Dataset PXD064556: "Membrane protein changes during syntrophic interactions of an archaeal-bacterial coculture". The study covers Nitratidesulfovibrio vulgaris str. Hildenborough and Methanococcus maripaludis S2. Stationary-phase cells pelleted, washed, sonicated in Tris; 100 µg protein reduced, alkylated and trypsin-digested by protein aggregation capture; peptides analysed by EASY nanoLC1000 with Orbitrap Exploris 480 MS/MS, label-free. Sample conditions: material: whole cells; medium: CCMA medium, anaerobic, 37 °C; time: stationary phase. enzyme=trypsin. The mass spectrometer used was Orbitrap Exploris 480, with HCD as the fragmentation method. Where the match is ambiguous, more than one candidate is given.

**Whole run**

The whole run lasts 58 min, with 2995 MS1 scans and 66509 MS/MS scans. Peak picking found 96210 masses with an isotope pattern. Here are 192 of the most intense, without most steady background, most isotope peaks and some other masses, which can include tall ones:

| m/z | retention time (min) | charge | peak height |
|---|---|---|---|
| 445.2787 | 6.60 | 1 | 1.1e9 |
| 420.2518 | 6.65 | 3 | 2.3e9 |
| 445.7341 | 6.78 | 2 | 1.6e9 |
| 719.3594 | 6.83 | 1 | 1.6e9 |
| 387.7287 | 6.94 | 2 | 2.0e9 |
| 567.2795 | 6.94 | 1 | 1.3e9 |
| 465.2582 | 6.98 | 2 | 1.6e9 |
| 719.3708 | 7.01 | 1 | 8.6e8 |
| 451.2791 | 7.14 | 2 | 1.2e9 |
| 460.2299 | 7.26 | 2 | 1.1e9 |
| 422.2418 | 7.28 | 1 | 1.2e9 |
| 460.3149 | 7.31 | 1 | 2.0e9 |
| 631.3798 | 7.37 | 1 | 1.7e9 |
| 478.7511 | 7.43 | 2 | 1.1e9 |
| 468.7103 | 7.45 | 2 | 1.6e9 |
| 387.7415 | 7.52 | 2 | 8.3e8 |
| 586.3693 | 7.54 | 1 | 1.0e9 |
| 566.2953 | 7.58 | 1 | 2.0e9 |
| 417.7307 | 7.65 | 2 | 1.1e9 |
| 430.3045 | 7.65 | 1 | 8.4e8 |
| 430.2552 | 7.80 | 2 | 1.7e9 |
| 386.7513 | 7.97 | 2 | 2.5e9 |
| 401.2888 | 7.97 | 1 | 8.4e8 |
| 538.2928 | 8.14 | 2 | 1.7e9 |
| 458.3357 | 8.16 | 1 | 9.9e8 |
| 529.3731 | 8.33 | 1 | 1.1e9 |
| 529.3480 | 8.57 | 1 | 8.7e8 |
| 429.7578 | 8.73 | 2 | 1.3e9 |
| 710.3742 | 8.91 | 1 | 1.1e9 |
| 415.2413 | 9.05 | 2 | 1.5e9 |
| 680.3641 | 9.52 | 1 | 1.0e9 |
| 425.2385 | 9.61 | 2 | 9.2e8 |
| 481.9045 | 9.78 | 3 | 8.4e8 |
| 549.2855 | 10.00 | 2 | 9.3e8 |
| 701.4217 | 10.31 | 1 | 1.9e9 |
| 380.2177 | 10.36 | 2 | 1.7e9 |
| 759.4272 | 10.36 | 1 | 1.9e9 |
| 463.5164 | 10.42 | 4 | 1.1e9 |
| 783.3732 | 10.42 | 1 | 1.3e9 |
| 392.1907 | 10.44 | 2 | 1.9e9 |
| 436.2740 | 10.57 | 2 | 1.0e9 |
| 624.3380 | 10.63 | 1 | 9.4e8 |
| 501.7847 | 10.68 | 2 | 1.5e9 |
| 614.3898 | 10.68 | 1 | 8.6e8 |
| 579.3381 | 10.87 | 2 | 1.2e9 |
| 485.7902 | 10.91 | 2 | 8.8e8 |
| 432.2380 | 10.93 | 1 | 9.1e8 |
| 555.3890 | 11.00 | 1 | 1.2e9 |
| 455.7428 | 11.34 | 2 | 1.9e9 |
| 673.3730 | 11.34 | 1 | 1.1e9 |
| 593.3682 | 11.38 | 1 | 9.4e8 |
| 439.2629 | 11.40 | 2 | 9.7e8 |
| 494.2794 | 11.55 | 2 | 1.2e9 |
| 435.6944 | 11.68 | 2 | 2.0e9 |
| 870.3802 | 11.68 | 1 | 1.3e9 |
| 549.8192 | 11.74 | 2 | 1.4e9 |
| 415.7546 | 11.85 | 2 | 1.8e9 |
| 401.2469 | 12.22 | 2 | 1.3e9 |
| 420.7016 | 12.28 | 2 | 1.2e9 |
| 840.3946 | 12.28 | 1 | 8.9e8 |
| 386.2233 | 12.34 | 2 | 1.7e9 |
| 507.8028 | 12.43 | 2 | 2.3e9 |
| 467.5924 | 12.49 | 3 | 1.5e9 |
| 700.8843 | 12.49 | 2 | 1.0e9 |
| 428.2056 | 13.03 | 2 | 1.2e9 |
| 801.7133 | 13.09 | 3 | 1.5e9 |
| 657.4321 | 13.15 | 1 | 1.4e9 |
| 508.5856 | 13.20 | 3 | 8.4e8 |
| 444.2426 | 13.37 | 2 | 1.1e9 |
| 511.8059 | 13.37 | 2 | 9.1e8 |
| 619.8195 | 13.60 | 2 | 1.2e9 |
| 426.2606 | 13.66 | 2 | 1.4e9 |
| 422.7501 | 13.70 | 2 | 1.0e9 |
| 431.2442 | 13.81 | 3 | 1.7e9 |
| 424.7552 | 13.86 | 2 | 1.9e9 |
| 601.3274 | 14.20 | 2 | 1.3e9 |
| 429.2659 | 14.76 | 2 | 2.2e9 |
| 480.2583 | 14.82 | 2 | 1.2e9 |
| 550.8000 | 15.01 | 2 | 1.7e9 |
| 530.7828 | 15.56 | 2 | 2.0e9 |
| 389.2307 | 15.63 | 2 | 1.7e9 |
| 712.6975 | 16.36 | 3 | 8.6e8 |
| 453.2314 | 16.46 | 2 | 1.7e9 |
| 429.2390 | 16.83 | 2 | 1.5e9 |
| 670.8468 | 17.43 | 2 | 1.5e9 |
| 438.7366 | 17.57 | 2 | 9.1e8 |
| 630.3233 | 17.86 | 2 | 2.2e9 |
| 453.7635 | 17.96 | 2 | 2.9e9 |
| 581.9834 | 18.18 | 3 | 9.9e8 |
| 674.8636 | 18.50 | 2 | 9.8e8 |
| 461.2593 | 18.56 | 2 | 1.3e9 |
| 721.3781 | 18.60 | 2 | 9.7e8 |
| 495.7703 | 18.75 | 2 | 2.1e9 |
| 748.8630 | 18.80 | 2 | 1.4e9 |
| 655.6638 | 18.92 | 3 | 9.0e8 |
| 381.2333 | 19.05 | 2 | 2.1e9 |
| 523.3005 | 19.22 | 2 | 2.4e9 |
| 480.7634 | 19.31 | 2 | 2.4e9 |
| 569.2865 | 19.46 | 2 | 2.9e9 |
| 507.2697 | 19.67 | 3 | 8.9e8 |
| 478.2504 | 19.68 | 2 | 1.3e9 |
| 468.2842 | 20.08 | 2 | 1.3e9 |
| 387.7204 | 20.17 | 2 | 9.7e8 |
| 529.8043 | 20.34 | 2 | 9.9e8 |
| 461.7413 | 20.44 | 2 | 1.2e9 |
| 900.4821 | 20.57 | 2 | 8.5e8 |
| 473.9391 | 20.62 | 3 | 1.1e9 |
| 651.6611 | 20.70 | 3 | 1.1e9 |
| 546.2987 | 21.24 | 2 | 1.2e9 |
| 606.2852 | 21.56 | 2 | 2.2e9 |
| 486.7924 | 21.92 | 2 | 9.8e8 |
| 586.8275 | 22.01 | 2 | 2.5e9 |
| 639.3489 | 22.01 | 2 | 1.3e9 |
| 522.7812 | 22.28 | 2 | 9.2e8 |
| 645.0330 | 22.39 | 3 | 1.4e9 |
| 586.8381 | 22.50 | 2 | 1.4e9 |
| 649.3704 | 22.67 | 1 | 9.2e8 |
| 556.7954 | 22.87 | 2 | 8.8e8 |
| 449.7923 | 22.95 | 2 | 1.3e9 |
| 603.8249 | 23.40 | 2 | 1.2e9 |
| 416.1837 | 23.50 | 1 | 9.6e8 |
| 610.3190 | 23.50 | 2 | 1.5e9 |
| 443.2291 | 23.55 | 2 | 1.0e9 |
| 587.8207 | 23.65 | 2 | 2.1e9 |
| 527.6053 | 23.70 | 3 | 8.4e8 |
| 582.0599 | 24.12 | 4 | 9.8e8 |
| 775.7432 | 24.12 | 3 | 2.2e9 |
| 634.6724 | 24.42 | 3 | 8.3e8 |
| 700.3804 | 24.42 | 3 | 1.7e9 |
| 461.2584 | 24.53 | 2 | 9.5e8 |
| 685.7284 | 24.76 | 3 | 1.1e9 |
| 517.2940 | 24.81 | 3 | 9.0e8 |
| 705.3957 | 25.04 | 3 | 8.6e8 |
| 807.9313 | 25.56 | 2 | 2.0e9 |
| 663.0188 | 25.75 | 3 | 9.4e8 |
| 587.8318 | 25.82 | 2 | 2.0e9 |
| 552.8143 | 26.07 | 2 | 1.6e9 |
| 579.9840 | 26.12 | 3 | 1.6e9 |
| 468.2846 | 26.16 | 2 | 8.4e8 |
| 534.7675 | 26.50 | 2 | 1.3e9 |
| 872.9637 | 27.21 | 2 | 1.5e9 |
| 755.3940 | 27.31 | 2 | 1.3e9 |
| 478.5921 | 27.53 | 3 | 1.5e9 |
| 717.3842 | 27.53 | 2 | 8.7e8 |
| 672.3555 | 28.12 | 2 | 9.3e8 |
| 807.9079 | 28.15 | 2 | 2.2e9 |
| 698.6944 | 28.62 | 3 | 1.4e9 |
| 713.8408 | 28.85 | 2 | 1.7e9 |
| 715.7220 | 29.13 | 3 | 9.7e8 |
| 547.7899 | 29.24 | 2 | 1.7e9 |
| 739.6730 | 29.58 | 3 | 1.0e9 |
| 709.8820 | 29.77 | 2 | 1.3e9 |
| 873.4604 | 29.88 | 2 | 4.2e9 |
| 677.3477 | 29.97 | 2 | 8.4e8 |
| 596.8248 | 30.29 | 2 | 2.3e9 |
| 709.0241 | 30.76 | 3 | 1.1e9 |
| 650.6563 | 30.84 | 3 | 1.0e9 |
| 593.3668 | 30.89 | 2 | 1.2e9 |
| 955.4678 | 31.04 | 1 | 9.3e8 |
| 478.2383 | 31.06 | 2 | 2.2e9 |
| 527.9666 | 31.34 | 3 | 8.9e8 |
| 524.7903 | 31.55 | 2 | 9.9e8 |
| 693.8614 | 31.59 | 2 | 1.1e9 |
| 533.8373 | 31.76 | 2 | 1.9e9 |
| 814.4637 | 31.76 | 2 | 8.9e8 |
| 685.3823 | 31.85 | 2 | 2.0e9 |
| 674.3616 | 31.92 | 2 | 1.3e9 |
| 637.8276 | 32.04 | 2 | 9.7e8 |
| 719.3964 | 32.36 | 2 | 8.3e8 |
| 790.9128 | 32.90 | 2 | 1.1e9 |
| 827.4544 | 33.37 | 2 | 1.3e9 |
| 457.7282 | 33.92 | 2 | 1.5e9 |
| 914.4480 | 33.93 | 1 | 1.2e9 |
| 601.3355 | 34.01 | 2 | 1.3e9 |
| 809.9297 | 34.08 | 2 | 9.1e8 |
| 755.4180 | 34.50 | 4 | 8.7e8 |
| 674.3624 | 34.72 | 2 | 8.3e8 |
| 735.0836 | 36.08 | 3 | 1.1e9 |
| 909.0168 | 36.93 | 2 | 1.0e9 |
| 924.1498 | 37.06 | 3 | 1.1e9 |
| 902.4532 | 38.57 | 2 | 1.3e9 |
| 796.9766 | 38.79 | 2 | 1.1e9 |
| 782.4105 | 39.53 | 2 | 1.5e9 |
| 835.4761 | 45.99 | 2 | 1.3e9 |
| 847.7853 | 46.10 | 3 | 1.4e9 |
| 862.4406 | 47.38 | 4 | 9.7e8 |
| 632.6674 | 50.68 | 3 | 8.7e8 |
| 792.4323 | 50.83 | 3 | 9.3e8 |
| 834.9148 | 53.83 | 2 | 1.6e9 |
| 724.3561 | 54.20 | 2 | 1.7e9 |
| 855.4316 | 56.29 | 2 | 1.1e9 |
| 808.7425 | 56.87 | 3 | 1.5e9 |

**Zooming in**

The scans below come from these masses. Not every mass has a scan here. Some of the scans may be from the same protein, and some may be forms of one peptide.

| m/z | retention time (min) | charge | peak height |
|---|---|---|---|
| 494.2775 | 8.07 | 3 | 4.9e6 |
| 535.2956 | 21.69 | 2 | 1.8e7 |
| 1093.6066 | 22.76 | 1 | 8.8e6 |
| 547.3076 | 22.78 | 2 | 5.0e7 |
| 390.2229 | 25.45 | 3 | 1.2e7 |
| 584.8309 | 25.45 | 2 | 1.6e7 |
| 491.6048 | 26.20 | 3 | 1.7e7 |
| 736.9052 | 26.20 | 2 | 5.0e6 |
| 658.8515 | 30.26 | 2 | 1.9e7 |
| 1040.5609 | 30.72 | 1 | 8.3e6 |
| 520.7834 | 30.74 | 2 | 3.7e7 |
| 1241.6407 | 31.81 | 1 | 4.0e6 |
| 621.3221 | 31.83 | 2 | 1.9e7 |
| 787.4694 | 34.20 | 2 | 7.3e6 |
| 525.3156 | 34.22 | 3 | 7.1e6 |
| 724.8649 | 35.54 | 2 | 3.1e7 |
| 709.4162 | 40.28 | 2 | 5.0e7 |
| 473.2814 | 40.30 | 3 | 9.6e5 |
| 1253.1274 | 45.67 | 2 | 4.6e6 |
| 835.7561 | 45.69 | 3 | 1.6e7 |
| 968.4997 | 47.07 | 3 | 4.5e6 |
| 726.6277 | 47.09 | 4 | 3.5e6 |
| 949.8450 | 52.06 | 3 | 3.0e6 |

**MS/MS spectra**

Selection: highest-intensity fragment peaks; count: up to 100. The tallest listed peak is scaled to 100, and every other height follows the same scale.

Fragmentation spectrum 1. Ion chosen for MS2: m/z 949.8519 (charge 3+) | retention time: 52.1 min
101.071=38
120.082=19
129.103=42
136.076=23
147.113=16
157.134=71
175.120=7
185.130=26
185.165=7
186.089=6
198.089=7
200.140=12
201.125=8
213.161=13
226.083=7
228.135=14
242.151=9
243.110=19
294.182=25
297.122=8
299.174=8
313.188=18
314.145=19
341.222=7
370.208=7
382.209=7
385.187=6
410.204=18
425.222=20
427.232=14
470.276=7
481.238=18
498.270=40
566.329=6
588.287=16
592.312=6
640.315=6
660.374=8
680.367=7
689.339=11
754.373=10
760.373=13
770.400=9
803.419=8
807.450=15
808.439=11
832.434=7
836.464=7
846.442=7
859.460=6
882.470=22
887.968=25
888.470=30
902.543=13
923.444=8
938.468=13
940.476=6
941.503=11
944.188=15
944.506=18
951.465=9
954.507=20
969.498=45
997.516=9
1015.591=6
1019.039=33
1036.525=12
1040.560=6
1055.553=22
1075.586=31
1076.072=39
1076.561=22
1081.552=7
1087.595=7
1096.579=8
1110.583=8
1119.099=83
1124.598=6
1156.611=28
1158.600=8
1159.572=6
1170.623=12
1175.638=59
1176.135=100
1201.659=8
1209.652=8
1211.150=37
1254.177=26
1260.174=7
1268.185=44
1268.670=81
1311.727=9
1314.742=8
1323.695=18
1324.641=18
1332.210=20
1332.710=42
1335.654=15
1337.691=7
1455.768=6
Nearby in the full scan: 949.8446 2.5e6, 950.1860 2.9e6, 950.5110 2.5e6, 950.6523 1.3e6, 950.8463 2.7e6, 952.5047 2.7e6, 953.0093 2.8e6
Proposed sequence: AIQNALSLVYGLRIPSDIYATYMFK
Match confidence: 0.99
Close rivals: nothing close
Interpreted peaks:
147.113  y1+
294.182  y2+
425.222  y3+
588.287  y4+
689.339  y5+
760.373  y6+
923.444  y7+
1036.525  y8+
1335.654  y11+
859.460  y14++
887.968  y15++
969.498  y16++
1019.039  y17++
1075.586  y18++
1119.099  y19++
1175.638  y20++
1211.150  y21++
1268.185  y22++
1332.210  y23++
888.470  y23+++
185.130  b2+
313.188  b3+
427.232  b4+
498.270  b5+
129.103  y1-H2O+
1110.583  y19-NH3++
1323.695  y23-NH3++
410.204  b4-NH3+
481.238  b5-NH3+
680.367  b7-H2O+
1268.670  b23-H2O++
157.134  a2+
470.276  a5+
944.188  prec-NH3+++
185.165  internal LV-CO
186.089  internal NA
201.125  internal LS
213.161  internal LV
242.151  internal IQ
243.110  internal QN
299.174  internal NAL
314.145  internal QNA
101.071  immonium Q
120.082  immonium F
136.076  immonium Y
1176.135  y20++ 13C
1332.710  y23++ 13C

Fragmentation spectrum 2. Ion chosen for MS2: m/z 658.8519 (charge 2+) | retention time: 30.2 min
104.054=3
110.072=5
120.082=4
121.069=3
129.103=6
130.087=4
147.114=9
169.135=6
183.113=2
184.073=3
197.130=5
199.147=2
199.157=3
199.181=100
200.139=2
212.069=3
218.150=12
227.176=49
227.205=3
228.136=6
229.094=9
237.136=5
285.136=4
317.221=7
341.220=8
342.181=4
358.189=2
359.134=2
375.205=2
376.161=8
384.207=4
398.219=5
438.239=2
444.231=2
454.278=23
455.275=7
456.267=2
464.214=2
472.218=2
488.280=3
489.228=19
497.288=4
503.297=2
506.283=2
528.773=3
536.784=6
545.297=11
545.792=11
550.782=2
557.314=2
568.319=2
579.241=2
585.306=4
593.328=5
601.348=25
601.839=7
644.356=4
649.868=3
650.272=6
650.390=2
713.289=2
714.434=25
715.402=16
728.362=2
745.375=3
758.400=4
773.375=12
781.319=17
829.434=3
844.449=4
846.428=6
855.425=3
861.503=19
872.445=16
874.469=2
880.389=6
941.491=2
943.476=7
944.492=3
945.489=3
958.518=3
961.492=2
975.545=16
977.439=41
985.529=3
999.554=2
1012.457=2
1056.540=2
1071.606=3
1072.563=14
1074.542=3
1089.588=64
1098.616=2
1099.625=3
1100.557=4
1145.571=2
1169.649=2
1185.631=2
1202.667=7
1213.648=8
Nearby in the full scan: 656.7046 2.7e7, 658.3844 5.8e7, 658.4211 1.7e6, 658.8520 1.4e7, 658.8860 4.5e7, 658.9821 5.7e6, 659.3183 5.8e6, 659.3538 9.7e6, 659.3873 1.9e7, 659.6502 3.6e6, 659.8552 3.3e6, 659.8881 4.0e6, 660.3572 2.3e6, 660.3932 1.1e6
Proposed sequence: IILPVMADDSSR
Match confidence: 0.99
Close rivals: nothing close
Interpreted peaks:
464.214  y4+
579.241  y5+
650.272  y6+
781.319  y7+
880.389  y8+
977.439  y9+
489.228  y9++
227.176  b2+
199.181  a2+
104.054  immonium M
Another precursor seems to contribute: IINNFLFHVAK (2+, m/z 658.38): y1+ 147.114, y2+ 218.150, y3+ 317.221, b3+ 341.220, y4+ 454.278, y5+ 601.348, y6+ 714.434, y7+ 861.503, y8+ 975.545, b8+ 999.554, y9+ 1089.588, b9+ 1098.616, b10+ 1169.649

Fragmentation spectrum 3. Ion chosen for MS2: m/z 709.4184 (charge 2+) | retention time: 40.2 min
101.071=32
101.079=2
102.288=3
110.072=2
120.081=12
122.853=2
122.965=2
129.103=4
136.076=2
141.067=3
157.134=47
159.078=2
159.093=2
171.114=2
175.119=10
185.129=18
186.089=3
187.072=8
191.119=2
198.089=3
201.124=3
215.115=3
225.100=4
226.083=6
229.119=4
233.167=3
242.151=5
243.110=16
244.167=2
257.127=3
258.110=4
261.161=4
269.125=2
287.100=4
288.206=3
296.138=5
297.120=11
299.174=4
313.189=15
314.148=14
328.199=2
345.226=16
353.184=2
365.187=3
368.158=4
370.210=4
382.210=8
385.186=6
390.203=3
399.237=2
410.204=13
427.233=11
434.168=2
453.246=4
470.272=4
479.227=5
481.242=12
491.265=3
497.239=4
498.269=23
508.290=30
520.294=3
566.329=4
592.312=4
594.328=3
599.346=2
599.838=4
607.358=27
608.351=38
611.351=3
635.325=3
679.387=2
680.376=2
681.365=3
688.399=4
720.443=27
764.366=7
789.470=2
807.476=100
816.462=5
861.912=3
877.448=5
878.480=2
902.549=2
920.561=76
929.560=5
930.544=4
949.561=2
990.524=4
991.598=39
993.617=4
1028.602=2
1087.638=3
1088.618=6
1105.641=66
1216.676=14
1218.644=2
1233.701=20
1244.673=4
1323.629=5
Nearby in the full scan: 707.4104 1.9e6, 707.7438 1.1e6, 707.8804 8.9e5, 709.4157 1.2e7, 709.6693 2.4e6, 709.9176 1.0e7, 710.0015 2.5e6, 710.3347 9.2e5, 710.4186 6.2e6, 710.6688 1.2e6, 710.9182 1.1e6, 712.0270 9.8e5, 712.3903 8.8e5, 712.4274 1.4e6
Relative to scan 1, the neutral mass is about 1429.71 Da lighter. Shared peaks include scan 1's b2+, b3+, b4+ and b5+.
Proposed sequence: AIQNALSLVYGLR
Match confidence: 0.99
Close rivals: nothing close
Interpreted peaks:
175.119  y1+
288.206  y2+
345.226  y3+
508.290  y4+
607.358  y5+
720.443  y6+
807.476  y7+
920.561  y8+
991.598  y9+
1105.641  y10+
1233.701  y11+
185.129  b2+
313.189  b3+
427.233  b4+
498.269  b5+
611.351  b6+
328.199  y3-NH3+
491.265  y4-NH3+
789.470  y7-H2O+
902.549  y8-H2O+
1087.638  y10-H2O+
1088.618  y10-NH3+
1216.676  y11-NH3+
608.351  y11-H2O++
410.204  b4-NH3+
481.242  b5-NH3+
594.328  b6-NH3+
680.376  b7-H2O+
681.365  b7-NH3+
157.134  a2+
399.237  a4+
470.272  a5+
171.114  internal GL
186.089  internal NA
201.124  internal LS
215.115  internal QN-CO
242.151  internal IQ
243.110  internal QN
299.174  internal NAL
314.148  internal QNA
101.071  immonium Q
136.076  immonium Y

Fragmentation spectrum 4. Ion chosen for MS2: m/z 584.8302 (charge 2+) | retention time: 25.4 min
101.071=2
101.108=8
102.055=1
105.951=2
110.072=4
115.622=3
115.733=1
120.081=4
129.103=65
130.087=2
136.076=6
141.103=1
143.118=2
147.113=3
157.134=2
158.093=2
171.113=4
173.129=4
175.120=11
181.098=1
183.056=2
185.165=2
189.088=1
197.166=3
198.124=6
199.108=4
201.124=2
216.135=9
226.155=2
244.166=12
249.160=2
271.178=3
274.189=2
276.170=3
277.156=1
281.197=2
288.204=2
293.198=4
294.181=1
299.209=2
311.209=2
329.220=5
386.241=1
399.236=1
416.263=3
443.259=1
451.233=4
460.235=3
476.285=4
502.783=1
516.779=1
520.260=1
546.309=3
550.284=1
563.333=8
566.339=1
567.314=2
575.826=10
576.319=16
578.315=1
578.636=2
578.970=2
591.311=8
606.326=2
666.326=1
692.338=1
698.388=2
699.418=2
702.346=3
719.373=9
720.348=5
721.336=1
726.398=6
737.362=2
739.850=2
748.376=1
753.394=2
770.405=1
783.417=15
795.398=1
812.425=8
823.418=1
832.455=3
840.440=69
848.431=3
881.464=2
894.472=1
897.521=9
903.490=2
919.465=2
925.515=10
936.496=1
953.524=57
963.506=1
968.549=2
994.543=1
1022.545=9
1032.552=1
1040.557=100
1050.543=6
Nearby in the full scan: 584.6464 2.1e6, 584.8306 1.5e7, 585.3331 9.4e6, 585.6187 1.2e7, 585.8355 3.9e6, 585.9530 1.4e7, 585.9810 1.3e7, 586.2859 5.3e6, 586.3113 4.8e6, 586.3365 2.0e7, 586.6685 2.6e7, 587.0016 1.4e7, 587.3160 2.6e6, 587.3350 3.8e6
Proposed sequence: KSLGGYFQLR
Match confidence: 0.99
Close rivals: nothing close
Interpreted peaks:
175.120  y1+
288.204  y2+
416.263  y3+
563.333  y4+
726.398  y5+
783.417  y6+
840.440  y7+
953.524  y8+
1040.557  y9+
216.135  b2+
329.220  b3+
386.241  b4+
443.259  b5+
606.326  b6+
753.394  b7+
994.543  b9+
158.093  y1-NH3+
271.178  y2-NH3+
399.236  y3-NH3+
546.309  y4-NH3+
823.418  y7-NH3+
936.496  y8-NH3+
1022.545  y9-H2O+
198.124  b2-H2O+
199.108  b2-NH3+
311.209  b3-H2O+
101.108  a1+
575.826  prec-H2O++
576.319  prec-NH3++
143.118  internal LG-CO
171.113  internal LG
173.129  internal SL-CO
201.124  internal SL
101.071  immonium Q
120.081  immonium F
136.076  immonium Y

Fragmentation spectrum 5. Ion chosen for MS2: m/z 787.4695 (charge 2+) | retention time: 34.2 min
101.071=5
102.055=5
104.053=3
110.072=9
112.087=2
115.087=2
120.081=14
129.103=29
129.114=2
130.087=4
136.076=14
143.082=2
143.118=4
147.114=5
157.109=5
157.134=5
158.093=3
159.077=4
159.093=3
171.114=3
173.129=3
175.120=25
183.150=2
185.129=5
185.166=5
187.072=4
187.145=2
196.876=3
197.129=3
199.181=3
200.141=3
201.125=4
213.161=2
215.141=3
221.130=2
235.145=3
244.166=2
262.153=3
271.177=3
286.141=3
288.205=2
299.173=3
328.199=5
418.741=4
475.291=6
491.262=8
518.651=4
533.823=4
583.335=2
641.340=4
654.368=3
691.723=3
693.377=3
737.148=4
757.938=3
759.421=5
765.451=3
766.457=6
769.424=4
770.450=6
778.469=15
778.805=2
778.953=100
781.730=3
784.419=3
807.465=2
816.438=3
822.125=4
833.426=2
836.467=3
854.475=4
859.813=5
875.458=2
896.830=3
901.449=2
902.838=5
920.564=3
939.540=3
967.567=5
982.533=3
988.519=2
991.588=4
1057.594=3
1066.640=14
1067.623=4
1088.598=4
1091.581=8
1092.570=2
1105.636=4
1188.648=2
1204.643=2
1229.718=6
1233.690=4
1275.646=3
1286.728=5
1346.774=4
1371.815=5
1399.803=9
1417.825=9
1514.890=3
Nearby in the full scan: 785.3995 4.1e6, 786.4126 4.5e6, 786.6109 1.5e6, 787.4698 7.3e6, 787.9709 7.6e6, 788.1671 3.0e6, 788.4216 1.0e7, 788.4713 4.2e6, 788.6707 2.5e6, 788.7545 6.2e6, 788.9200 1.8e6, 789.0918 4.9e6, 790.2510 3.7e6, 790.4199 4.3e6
Relative to scan 3, the neutral mass is about 156.10 Da heavier. Recurring here: that scan's y1+, y2+, y7+, y8+, y9+, y10+ and y11+. Shifted by that mass: that scan's b4+ to 583.335 (b5+ here), b5+ to 654.368 (b6+ here).
Proposed sequence: RAIQNALSLVYGLR
Match confidence: 0.99
Close rivals: nothing close
Interpreted peaks:
175.120  y1+
288.205  y2+
807.465  y7+
920.564  y8+
991.588  y9+
1105.636  y10+
1233.690  y11+
1346.774  y12+
1417.825  y13+
583.335  b5+
654.368  b6+
854.475  b8+
967.567  b9+
1066.640  b10+
533.823  b10++
1229.718  b11+
1286.728  b12+
1399.803  b13+
157.109  y1-H2O+
158.093  y1-NH3+
271.177  y2-NH3+
328.199  y3-NH3+
491.262  y4-NH3+
1088.598  y10-NH3+
836.467  b8-H2O+
418.741  b8-H2O++
475.291  b9-H2O++
129.114  a1+
1371.815  a13+
778.469  prec-H2O++
778.953  prec-NH3++
143.118  internal GL-CO
157.134  internal AI-CO
171.114  internal GL
173.129  internal LS-CO
185.129  internal AI
185.166  internal LV-CO
201.125  internal LS
213.161  internal LV
299.173  internal NAL
101.071  immonium Q
112.087  immonium R-NH3
136.076  immonium Y

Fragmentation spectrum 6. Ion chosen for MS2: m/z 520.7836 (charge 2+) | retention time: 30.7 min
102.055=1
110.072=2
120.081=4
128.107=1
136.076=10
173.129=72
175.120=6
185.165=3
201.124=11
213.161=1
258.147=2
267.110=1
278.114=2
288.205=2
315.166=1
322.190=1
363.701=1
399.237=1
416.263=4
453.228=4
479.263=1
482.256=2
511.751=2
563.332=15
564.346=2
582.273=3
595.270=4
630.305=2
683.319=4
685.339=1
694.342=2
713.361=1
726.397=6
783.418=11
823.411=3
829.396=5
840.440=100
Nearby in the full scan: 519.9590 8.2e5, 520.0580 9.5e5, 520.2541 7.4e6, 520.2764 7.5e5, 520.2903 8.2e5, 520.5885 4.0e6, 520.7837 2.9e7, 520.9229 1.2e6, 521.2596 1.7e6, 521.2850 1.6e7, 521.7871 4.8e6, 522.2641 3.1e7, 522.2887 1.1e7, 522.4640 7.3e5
Relative to scan 4, this peptide measures about 128.09 Da lighter. Shared peaks include scan 4's y1+, y2+, y3+, y4+, y5+, y6+ and y7+. Moved by the same mass: that scan's b3+ to 201.124 (b2+ here), b4+ to 258.147 (b3+ here), b5+ to 315.166 (b4+ here).
Proposed sequence: SLGGYFQLR
Match confidence: 0.99
Close rivals: nothing close
Interpreted peaks:
175.120  y1+
288.205  y2+
416.263  y3+
563.332  y4+
726.397  y5+
363.701  y5++
783.418  y6+
840.440  y7+
201.124  b2+
258.147  b3+
315.166  b4+
399.237  y3-NH3+
823.411  y7-NH3+
173.129  a2+
278.114  internal GGY
120.081  immonium F
136.076  immonium Y
Another precursor seems to contribute: LVHEFSYTEMFR (3+, m/z 520.25): b2+ 213.161, y2+ 322.190, y3+ 453.228, b4+ 479.263, y4+ 582.273, y5+ 683.319, b6+ 713.361

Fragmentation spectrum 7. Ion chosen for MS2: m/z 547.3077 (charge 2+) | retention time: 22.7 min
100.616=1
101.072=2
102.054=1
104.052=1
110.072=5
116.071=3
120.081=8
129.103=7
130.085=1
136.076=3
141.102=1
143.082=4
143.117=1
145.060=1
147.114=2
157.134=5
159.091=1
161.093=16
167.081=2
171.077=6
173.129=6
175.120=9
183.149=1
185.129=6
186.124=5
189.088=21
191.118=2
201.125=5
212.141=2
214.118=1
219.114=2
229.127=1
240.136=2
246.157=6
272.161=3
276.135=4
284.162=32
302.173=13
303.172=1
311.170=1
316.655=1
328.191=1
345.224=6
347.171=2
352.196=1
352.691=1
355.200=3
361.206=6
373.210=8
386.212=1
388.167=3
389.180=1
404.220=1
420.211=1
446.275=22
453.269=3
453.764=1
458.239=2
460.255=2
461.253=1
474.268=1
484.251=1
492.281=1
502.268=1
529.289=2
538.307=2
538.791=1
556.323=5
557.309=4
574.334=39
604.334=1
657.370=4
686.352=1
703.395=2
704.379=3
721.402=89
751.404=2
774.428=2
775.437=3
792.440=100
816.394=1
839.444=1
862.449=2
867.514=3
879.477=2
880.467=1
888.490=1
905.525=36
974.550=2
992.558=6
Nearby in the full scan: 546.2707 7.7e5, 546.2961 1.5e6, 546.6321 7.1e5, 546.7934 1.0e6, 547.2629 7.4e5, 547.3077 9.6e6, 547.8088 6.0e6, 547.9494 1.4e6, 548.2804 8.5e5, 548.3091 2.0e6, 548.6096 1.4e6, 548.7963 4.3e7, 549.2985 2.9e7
Proposed sequence: TSLAFQTVAR
Match confidence: 0.99
Close rivals: nothing close
Interpreted peaks:
175.120  y1+
246.157  y2+
345.224  y3+
446.275  y4+
574.334  y5+
721.402  y6+
361.206  y6++
792.440  y7+
905.525  y8+
453.269  y8++
992.558  y9+
189.088  b2+
302.173  b3+
373.210  b4+
556.323  y5-H2O+
557.309  y5-NH3+
703.395  y6-H2O+
704.379  y6-NH3+
352.196  y6-H2O++
352.691  y6-NH3++
774.428  y7-H2O+
888.490  y8-NH3+
974.550  y9-H2O+
171.077  b2-H2O+
284.162  b3-H2O+
355.200  b4-H2O+
502.268  b5-H2O+
161.093  a2+
538.791  prec-NH3++
157.134  internal LA-CO
173.129  internal SL-CO
185.129  internal LA
191.118  internal AF-CO
201.125  internal SL
219.114  internal AF
272.161  internal SLA
276.135  internal FQ
347.171  internal AFQ
460.255  internal LAFQ
101.072  immonium Q
120.081  immonium F

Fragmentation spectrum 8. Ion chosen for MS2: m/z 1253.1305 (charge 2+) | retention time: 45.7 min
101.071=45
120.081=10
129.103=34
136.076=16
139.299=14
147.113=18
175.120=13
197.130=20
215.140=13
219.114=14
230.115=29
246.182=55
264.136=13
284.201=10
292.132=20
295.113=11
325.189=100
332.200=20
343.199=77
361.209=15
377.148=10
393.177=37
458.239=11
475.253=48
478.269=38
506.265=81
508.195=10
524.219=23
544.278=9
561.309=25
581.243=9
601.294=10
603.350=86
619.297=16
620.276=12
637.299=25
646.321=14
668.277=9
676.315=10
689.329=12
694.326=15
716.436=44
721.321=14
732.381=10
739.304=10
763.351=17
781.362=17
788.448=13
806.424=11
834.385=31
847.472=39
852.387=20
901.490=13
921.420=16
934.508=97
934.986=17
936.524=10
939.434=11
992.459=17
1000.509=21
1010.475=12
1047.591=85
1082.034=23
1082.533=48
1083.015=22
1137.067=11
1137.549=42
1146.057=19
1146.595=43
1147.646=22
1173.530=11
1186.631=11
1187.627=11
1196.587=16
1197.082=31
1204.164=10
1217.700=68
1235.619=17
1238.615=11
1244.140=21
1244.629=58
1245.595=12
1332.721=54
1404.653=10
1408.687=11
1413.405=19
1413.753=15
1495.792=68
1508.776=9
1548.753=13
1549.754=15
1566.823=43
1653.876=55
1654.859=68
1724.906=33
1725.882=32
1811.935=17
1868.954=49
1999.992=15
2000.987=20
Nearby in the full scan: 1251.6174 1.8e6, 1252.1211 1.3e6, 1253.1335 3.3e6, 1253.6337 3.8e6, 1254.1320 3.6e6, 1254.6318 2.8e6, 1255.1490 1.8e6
Proposed sequence: ITQYMGSASAYDAVLSMIKNDVK
Match confidence: 0.99
Close rivals: nothing close
Interpreted peaks:
147.113  y1+
246.182  y2+
361.209  y3+
475.253  y4+
603.350  y5+
716.436  y6+
847.472  y7+
934.508  y8+
1047.591  y9+
1217.700  y11+
1332.721  y12+
1495.792  y13+
1566.823  y14+
1653.876  y15+
1724.906  y16+
1811.935  y17+
1868.954  y18+
934.986  y18++
1999.992  y19+
1000.509  y19++
1082.034  y20++
1146.057  y21++
1196.587  y22++
215.140  b2+
343.199  b3+
506.265  b4+
637.299  b5+
694.326  b6+
781.362  b7+
852.387  b8+
939.434  b9+
1010.475  b10+
1173.530  b11+
129.103  y1-H2O+
1137.067  y21-H2O++
1137.549  y21-NH3++
197.130  b2-H2O+
325.189  b3-H2O+
619.297  b5-H2O+
620.276  b5-NH3+
676.315  b6-H2O+
763.351  b7-H2O+
834.385  b8-H2O+
921.420  b9-H2O+
992.459  b10-H2O+
478.269  a4+
1244.140  prec-H2O++
1244.629  prec-NH3++
230.115  internal TQ
264.136  internal QY-CO
284.201  internal AVL
292.132  internal QY
295.113  internal YM
393.177  internal TQY
524.219  internal TQYM
101.071  immonium Q
136.076  immonium Y
1082.533  y20++ 13C
1197.082  y22++ 13C
2000.987  y19+ 13C

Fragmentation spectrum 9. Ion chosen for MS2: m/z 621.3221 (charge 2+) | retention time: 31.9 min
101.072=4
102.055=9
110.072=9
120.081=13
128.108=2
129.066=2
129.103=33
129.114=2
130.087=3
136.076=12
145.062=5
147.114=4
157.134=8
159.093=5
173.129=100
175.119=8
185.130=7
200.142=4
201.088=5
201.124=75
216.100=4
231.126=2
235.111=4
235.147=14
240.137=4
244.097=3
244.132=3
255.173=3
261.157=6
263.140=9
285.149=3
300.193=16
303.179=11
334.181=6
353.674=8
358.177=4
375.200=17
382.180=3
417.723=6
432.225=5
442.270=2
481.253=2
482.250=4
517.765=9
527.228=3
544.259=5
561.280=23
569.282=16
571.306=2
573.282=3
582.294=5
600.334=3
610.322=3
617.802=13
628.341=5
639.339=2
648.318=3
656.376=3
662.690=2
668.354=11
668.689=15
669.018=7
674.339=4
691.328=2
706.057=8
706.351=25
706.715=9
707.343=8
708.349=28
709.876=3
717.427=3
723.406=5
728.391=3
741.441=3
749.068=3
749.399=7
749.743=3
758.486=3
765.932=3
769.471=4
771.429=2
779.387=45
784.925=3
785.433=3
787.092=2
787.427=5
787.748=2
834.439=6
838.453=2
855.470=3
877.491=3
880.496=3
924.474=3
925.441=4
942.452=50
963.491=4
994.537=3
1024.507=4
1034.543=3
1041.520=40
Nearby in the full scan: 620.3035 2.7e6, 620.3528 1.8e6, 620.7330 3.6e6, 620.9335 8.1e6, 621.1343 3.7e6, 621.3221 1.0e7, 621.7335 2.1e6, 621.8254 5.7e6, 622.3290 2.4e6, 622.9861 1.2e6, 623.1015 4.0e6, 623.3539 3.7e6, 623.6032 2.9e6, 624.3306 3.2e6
Proposed sequence: TVVYAFWNNK
Match confidence: 0.99
Close rivals: nothing close
Interpreted peaks:
147.114  y1+
261.157  y2+
375.200  y3+
561.280  y4+
708.349  y5+
779.387  y6+
942.452  y7+
1041.520  y8+
201.124  b2+
300.193  b3+
129.103  y1-H2O+
130.087  y1-NH3+
244.132  y2-NH3+
358.177  y3-NH3+
544.259  y4-NH3+
691.328  y5-NH3+
173.129  a2+
235.147  internal VY-CO
263.140  internal VY
382.180  internal YAF
120.081  immonium F
136.076  immonium Y
159.093  immonium W
Another precursor seems to contribute: IAKEEGLNEISDRLLAIAEAEKHHEQR (5+, m/z 620.73): y1+ 175.119, b2+ 185.130, y2+ 303.179, y3+ 432.225, b4+ 442.270, y4+ 569.282, y6+ 834.439

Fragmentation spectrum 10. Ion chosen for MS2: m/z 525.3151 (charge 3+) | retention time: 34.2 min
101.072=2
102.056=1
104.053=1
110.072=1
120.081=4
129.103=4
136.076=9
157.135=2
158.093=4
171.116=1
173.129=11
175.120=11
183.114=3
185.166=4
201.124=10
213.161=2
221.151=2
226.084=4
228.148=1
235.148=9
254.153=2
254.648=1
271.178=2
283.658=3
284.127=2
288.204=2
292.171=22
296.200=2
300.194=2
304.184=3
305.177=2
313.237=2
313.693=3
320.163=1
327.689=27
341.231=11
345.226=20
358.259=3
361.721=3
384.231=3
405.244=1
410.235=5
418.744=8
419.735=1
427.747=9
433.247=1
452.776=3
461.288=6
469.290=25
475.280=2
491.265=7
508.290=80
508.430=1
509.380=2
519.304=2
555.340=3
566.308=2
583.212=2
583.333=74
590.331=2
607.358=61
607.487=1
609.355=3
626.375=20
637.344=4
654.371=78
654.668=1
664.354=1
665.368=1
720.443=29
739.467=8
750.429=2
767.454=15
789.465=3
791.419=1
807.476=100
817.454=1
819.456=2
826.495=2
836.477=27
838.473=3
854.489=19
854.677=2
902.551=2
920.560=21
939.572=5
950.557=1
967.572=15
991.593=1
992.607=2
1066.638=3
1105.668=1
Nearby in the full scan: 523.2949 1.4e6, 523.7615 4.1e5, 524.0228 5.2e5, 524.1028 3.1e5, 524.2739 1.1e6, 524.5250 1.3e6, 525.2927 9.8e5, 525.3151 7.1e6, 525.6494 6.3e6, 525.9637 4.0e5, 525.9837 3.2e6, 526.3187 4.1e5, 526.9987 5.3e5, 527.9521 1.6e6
Same neutral mass as scan 5, at another charge and at about the same time. Recurring here: that scan's b8+, b9+, b10+, y1+, y2+, y7+, y8+ and y9+.
Proposed sequence: RAIQNALSLVYGLR
Match confidence: 0.99
Close rivals: nothing close
Interpreted peaks:
175.120  y1+
288.204  y2+
345.226  y3+
508.290  y4+
254.648  y4++
607.358  y5+
304.184  y5++
720.443  y6+
807.476  y7+
920.560  y8+
991.593  y9+
228.148  b2+
341.231  b3+
469.290  b4+
235.148  b4++
583.333  b5+
292.171  b5++
654.371  b6+
327.689  b6++
767.454  b7+
384.231  b7++
854.489  b8+
427.747  b8++
967.572  b9+
1066.638  b10+
158.093  y1-NH3+
271.178  y2-NH3+
491.265  y4-NH3+
590.331  y5-NH3+
789.465  y7-H2O+
902.551  y8-H2O+
566.308  b5-NH3+
283.658  b5-NH3++
637.344  b6-NH3+
750.429  b7-NH3+
836.477  b8-H2O+
418.744  b8-H2O++
475.280  b9-H2O++
313.237  a3+
555.340  a5+
626.375  a6+
826.495  a8+
939.572  a9+
519.304  prec-H2O+++
173.129  internal LS-CO
183.114  internal LS-H2O
185.166  internal LV-CO
201.124  internal LS
213.161  internal LV
300.194  internal SLV
320.163  internal VYG
433.247  internal LVYG
101.072  immonium Q
136.076  immonium Y

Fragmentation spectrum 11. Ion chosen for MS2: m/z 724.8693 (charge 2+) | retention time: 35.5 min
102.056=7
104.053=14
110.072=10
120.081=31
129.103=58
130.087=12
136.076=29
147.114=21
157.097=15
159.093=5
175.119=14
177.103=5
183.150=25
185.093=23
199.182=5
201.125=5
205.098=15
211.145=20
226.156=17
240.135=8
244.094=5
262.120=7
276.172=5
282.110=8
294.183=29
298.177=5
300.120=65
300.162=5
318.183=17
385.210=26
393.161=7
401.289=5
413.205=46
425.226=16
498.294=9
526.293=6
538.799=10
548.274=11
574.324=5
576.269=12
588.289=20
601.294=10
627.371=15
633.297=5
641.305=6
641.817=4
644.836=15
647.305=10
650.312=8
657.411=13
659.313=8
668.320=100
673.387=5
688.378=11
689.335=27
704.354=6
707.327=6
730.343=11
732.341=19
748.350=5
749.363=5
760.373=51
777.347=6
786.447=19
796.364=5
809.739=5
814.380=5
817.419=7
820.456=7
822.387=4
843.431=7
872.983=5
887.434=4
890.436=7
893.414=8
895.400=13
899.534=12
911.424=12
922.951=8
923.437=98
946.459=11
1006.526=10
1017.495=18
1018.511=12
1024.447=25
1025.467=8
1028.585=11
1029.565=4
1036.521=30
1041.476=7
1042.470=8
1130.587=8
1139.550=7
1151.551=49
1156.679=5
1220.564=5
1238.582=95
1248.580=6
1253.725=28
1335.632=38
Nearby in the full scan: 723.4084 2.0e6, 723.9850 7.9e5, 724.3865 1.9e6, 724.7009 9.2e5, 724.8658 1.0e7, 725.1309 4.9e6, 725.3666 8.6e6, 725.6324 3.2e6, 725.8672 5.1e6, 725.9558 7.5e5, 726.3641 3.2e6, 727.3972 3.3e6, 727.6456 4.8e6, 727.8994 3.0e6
Relative to scan 1, the neutral mass is about 1398.81 Da lighter. The peaks in common include that scan's y1+, y2+, y3+, y4+, y5+, y7+, y8+ and y11+.
Proposed sequence: IPSDIYATYMFK
Match confidence: 0.90
Close rivals: nothing close
Interpreted peaks:
147.114  y1+
294.183  y2+
425.226  y3+
588.289  y4+
689.335  y5+
923.437  y7+
1036.521  y8+
1151.551  y9+
1238.582  y10+
1335.632  y11+
668.320  y11++
211.145  b2+
298.177  b3+
413.205  b4+
526.293  b5+
129.103  y1-H2O+
130.087  y1-NH3+
276.172  y2-H2O+
1018.511  y8-H2O+
1220.564  y10-H2O+
659.313  y11-H2O++
843.431  b8-H2O+
183.150  a2+
385.210  a4+
498.294  a5+
157.097  internal PS-CO
185.093  internal PS
282.110  internal PSD-H2O
300.120  internal PSD
576.269  internal PSDIY
647.305  internal PSDIYA
104.053  immonium M
120.081  immonium F
136.076  immonium Y
Another precursor seems to contribute: TDRDIMYEKFNMVPKELEQQIIR (4+, m/z 724.88): y1+ 175.119, y3+ 401.289, b5+ 601.294, y5+ 657.411, b6+ 732.341, y6+ 786.447, b7+ 895.400, y7+ 899.534, b8+ 1024.447, y9+ 1156.679, y10+ 1253.725

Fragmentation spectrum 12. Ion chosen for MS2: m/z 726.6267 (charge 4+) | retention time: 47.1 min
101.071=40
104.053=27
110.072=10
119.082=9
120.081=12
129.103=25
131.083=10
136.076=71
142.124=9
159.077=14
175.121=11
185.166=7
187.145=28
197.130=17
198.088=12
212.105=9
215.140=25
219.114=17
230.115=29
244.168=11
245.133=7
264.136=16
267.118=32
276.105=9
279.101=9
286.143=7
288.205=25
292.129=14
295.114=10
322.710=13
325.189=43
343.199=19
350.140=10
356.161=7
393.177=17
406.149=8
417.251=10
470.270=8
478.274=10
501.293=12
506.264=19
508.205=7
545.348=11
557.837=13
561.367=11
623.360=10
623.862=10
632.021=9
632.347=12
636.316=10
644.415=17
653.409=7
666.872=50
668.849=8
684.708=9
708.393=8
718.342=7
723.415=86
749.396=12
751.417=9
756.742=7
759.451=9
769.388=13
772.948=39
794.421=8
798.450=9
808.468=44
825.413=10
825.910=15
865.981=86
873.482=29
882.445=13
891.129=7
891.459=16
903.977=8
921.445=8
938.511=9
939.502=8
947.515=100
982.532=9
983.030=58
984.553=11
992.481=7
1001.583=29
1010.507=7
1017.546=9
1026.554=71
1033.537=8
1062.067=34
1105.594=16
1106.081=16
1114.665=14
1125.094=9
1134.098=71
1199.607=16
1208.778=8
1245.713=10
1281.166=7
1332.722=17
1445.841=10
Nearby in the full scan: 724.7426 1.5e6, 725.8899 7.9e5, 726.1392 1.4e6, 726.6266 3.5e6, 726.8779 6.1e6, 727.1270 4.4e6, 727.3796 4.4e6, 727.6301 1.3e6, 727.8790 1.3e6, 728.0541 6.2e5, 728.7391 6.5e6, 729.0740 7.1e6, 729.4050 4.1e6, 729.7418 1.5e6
Against scan 8, the neutral mass is about 398.23 Da heavier. Recurring here: scan 8's b2+, b3+ and b4+. Shifted by that mass: that scan's y1+ to 545.348 (y4+ here), y2+ to 644.415 (y5+ here), y3+ to 759.451 (y6+ here), y4+ to 873.482 (y7+ here), y5+ to 1001.583 (y8+ here).
Proposed sequence: ITQYMGSASAYDAVLSMIKNDVKEIR
Match confidence: 0.99
Close rivals: nothing close
Interpreted peaks:
175.121  y1+
288.205  y2+
417.251  y3+
545.348  y4+
644.415  y5+
322.710  y5++
759.451  y6+
873.482  y7+
1001.583  y8+
501.293  y8++
1114.665  y9+
557.837  y9++
1245.713  y10+
623.360  y10++
1332.722  y11+
666.872  y11++
1445.841  y12+
723.415  y12++
772.948  y13++
808.468  y14++
865.981  y15++
947.515  y16++
632.021  y16+++
983.030  y17++
1026.554  y18++
684.708  y18+++
1062.067  y19++
708.393  y19+++
1105.594  y20++
1134.098  y21++
1199.607  y22++
1281.166  y23++
215.140  b2+
343.199  b3+
506.264  b4+
984.553  y8-NH3+
938.511  y16-H2O++
1017.546  y18-H2O++
1125.094  y21-H2O++
197.130  b2-H2O+
325.189  b3-H2O+
187.145  a2+
131.083  internal SA-CO
159.077  internal SA
212.105  internal TQ-H2O
230.115  internal TQ
245.133  internal MI
264.136  internal QY-CO
267.118  internal YM-CO
276.105  internal MGS
279.101  internal YD
286.143  internal DAV
292.129  internal QY
295.114  internal YM
350.140  internal AYD
393.177  internal TQY
101.071  immonium Q
104.053  immonium M
136.076  immonium Y
623.862  y10++ 13C

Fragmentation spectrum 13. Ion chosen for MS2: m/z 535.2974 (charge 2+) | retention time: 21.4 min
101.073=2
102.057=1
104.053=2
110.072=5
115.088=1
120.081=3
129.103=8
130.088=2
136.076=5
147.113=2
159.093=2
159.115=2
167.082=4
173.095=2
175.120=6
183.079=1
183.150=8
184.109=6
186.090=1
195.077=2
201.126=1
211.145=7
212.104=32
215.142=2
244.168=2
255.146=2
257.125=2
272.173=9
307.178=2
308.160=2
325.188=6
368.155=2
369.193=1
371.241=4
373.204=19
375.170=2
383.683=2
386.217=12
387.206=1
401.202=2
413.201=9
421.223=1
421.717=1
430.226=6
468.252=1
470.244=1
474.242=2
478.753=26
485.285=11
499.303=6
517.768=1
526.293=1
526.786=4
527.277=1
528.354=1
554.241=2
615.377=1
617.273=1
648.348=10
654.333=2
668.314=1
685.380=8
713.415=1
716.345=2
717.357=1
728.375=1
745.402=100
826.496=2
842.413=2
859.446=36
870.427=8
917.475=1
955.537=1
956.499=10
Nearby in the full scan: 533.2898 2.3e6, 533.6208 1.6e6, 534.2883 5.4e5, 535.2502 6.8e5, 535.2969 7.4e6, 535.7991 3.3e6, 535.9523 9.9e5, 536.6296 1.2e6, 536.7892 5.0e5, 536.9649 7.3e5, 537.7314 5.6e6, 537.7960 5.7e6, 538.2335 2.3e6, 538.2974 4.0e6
Proposed sequence: LPNPYNVPR
Match confidence: 0.99
Close rivals: nothing close
Interpreted peaks:
175.120  y1+
272.173  y2+
371.241  y3+
485.285  y4+
648.348  y5+
745.402  y6+
373.204  y6++
859.446  y7+
430.226  y7++
956.499  y8+
478.753  y8++
211.145  b2+
325.188  b3+
255.146  y2-NH3+
728.375  y6-NH3+
842.413  y7-NH3+
421.717  y7-NH3++
470.244  y8-NH3++
307.178  b3-H2O+
308.160  b3-NH3+
183.150  a2+
526.293  prec-H2O++
526.786  prec-NH3++
184.109  internal PN-CO
212.104  internal PN
375.170  internal NPY
136.076  immonium Y

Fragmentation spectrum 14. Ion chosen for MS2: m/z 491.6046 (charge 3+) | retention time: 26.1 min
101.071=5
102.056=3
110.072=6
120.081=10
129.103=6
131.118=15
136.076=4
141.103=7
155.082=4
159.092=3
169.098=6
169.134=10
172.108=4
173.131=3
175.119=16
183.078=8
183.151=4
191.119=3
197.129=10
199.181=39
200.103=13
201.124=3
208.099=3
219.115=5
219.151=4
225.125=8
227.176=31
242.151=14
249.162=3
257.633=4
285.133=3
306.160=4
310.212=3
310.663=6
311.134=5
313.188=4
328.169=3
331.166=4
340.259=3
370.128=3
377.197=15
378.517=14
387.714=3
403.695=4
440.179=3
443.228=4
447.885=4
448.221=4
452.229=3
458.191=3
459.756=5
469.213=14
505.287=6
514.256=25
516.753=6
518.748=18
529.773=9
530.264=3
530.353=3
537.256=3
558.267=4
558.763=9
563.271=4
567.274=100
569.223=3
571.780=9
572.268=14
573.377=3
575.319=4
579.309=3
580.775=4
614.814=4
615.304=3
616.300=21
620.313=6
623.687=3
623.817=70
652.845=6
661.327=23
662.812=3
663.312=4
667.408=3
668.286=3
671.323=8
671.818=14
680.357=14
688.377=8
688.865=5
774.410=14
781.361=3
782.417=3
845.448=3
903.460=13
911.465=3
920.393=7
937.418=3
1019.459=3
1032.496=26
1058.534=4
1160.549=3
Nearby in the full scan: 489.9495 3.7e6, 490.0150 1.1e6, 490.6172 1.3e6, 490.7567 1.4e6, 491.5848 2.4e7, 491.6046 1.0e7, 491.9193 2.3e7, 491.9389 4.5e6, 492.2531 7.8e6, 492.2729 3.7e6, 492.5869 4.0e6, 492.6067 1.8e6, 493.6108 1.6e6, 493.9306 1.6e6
Compared with scan 2, this peptide measures about 156.10 Da heavier. Shared peaks include that scan's b2+. Shifted by that mass, divided by the ion's charge: scan 2's y4+ to 620.313 (y5+ here), y7+ to 937.418 (y8+ here), y9++ to 567.274 (y10++ here).
Proposed sequence: IILPVMADDSSRR
Match confidence: 0.99
Close rivals: nothing close
Interpreted peaks:
175.119  y1+
505.287  y4+
620.313  y5+
310.663  y5++
403.695  y7++
937.418  y8+
469.213  y8++
518.748  y9++
567.274  y10++
378.517  y10+++
623.817  y11++
680.357  y12++
227.176  b2+
340.259  b3+
920.393  y8-NH3+
1019.459  y9-NH3+
558.267  y10-H2O++
558.763  y10-NH3++
614.814  y11-H2O++
615.304  y11-NH3++
199.181  a2+
169.134  internal PV-CO
197.129  internal PV
310.212  internal LPV
328.169  internal PVM
Another precursor seems to contribute: IQAQEELFHAMR (3+, m/z 491.58): b2+ 242.151, y2+ 306.160, b3+ 313.188, y3+ 377.197, y4+ 514.256, y5+ 661.327, y6+ 774.410, y7+ 903.460, y8+ 1032.496, y9+ 1160.549

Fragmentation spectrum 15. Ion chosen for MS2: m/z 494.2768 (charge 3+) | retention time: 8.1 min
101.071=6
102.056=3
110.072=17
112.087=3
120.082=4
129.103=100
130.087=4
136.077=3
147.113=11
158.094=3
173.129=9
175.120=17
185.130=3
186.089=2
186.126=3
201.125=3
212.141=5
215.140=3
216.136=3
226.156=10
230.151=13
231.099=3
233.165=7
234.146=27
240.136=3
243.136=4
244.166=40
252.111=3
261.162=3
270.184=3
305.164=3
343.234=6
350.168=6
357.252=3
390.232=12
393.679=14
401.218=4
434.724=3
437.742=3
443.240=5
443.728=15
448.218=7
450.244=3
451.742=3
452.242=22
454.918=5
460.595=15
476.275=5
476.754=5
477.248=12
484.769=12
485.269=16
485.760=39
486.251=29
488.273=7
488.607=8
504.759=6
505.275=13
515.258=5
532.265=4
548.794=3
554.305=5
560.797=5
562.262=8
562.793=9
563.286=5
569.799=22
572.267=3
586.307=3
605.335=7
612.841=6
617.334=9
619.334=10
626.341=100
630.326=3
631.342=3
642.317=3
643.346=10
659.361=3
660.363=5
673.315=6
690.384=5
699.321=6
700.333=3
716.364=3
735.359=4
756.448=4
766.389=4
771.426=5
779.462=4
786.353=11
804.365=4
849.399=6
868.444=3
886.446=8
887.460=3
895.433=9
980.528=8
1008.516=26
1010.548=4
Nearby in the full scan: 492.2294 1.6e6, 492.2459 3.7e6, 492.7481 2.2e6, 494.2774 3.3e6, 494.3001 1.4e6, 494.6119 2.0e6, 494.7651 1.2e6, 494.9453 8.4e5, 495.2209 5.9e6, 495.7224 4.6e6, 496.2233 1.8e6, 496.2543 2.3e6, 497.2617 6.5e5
Proposed sequence: TKLETEHREIPK
Match confidence: 0.99
Close rivals: nothing close
Interpreted peaks:
147.113  y1+
244.166  y2+
357.252  y3+
779.462  y6+
390.232  y6++
505.275  y8++
569.799  y9++
626.341  y10++
690.384  y11++
460.595  y11+++
230.151  b2+
343.234  b3+
562.793  b9++
619.334  b10++
129.103  y1-H2O+
130.087  y1-NH3+
226.156  y2-H2O+
560.797  y9-H2O++
617.334  y10-H2O++
212.141  b2-H2O+
488.273  prec-H2O+++
488.607  prec-NH3+++
102.056  immonium E
110.072  immonium H
112.087  immonium R-NH3

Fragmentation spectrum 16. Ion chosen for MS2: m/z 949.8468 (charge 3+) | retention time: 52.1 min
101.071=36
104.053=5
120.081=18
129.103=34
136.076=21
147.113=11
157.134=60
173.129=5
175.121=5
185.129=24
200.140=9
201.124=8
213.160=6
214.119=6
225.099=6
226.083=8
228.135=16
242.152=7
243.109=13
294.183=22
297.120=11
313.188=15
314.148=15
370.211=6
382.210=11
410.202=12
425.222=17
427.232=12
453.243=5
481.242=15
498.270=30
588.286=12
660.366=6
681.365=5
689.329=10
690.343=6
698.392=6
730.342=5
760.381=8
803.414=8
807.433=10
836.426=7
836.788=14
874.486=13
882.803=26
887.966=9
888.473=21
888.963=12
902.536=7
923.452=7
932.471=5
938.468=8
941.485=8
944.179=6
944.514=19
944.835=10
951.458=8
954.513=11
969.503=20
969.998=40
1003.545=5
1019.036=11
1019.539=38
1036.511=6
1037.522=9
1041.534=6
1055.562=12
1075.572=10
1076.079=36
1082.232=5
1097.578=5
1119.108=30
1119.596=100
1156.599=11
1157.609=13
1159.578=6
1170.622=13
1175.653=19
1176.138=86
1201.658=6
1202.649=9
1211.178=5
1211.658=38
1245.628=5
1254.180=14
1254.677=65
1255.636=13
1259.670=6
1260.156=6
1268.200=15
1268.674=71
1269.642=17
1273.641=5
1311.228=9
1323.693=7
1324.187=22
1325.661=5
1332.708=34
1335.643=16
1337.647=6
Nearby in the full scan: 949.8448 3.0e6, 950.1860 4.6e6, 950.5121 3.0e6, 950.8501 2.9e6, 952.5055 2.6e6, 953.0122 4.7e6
Same precursor as scan 1 and at about the same time. Shared peaks include scan 1's y8+, y11+, y15++, y16++, y17++, y18++, y19++ and y23+++.
Proposed sequence: AIQNALSLVYGLRIPSDIYATYMFK
Match confidence: 0.99
Close rivals: nothing close
Interpreted peaks:
147.113  y1+
294.183  y2+
425.222  y3+
588.286  y4+
689.329  y5+
760.381  y6+
1036.511  y8+
1335.643  y11+
887.966  y15++
969.503  y16++
1019.036  y17++
1075.572  y18++
1119.108  y19++
888.473  y23+++
185.129  b2+
313.188  b3+
427.232  b4+
498.270  b5+
698.392  b7+
129.103  y1-H2O+
1202.649  y21-NH3++
1259.670  y22-NH3++
1323.693  y23-NH3++
410.202  b4-NH3+
481.242  b5-NH3+
681.365  b7-NH3+
1268.674  b23-H2O++
157.134  a2+
944.179  prec-NH3+++
314.148  internal QNA
101.071  immonium Q
104.053  immonium M
120.081  immonium F
136.076  immonium Y
944.514  prec-NH3+++ 13C
969.998  y16++ 13C
1324.187  y23-NH3++ 13C

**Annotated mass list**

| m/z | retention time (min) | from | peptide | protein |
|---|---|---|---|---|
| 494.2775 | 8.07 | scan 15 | TKLETEHREIPK | ATPase domain protein (Q72D22) |
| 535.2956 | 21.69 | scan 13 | LPNPYNVPR | ATPase domain protein (Q72D22) |
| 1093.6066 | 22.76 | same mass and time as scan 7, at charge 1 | TSLAFQTVAR | ATPase domain protein (Q72D22) |
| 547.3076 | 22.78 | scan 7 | TSLAFQTVAR | ATPase domain protein (Q72D22) |
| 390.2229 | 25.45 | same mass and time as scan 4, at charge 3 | KSLGGYFQLR | ATPase domain protein (Q72D22) |
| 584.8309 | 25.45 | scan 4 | KSLGGYFQLR | ATPase domain protein (Q72D22) |
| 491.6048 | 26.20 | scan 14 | IILPVMADDSSRR | ATPase domain protein (Q72D22) |
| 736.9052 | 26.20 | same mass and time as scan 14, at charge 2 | IILPVMADDSSRR | ATPase domain protein (Q72D22) |
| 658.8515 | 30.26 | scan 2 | IILPVMADDSSR | ATPase domain protein (Q72D22) |
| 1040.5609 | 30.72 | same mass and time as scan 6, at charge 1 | SLGGYFQLR | ATPase domain protein (Q72D22) |
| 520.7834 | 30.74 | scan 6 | SLGGYFQLR | ATPase domain protein (Q72D22) |
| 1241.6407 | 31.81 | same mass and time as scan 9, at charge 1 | TVVYAFWNNK | ATPase domain protein (Q72D22) |
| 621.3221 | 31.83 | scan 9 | TVVYAFWNNK | ATPase domain protein (Q72D22) |
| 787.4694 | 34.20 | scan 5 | RAIQNALSLVYGLR | ATPase domain protein (Q72D22) |
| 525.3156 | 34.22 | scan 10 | RAIQNALSLVYGLR | ATPase domain protein (Q72D22) |
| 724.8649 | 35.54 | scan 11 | IPSDIYATYMFK | ATPase domain protein (Q72D22) |
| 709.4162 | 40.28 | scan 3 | AIQNALSLVYGLR | ATPase domain protein (Q72D22) |
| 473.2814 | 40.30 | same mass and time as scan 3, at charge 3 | AIQNALSLVYGLR | ATPase domain protein (Q72D22) |
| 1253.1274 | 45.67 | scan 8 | ITQYMGSASAYDAVLSMIKNDVK | ATPase domain protein (Q72D22) |
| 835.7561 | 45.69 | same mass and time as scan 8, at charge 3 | ITQYMGSASAYDAVLSMIKNDVK | ATPase domain protein (Q72D22) |
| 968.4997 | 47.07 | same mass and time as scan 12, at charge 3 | ITQYMGSASAYDAVLSMIKNDVKEIR | ATPase domain protein (Q72D22) |
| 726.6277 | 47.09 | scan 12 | ITQYMGSASAYDAVLSMIKNDVKEIR | ATPase domain protein (Q72D22) |
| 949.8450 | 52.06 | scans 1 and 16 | AIQNALSLVYGLRIPSDIYATYMFK | ATPase domain protein (Q72D22) |

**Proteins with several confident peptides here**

- Scans 1, 2, 3, 4, 5, 6, 7, 8, 9, 10, 11, 12, 13, 14, 15 and 16: 14 peptides of ATPase domain protein (DVU_1109, Q72D22, Nitratidesulfovibrio vulgaris). These scans cover residues 2-11, 17-26, 73-91, 185-234 and 243-268 of its 340 residues.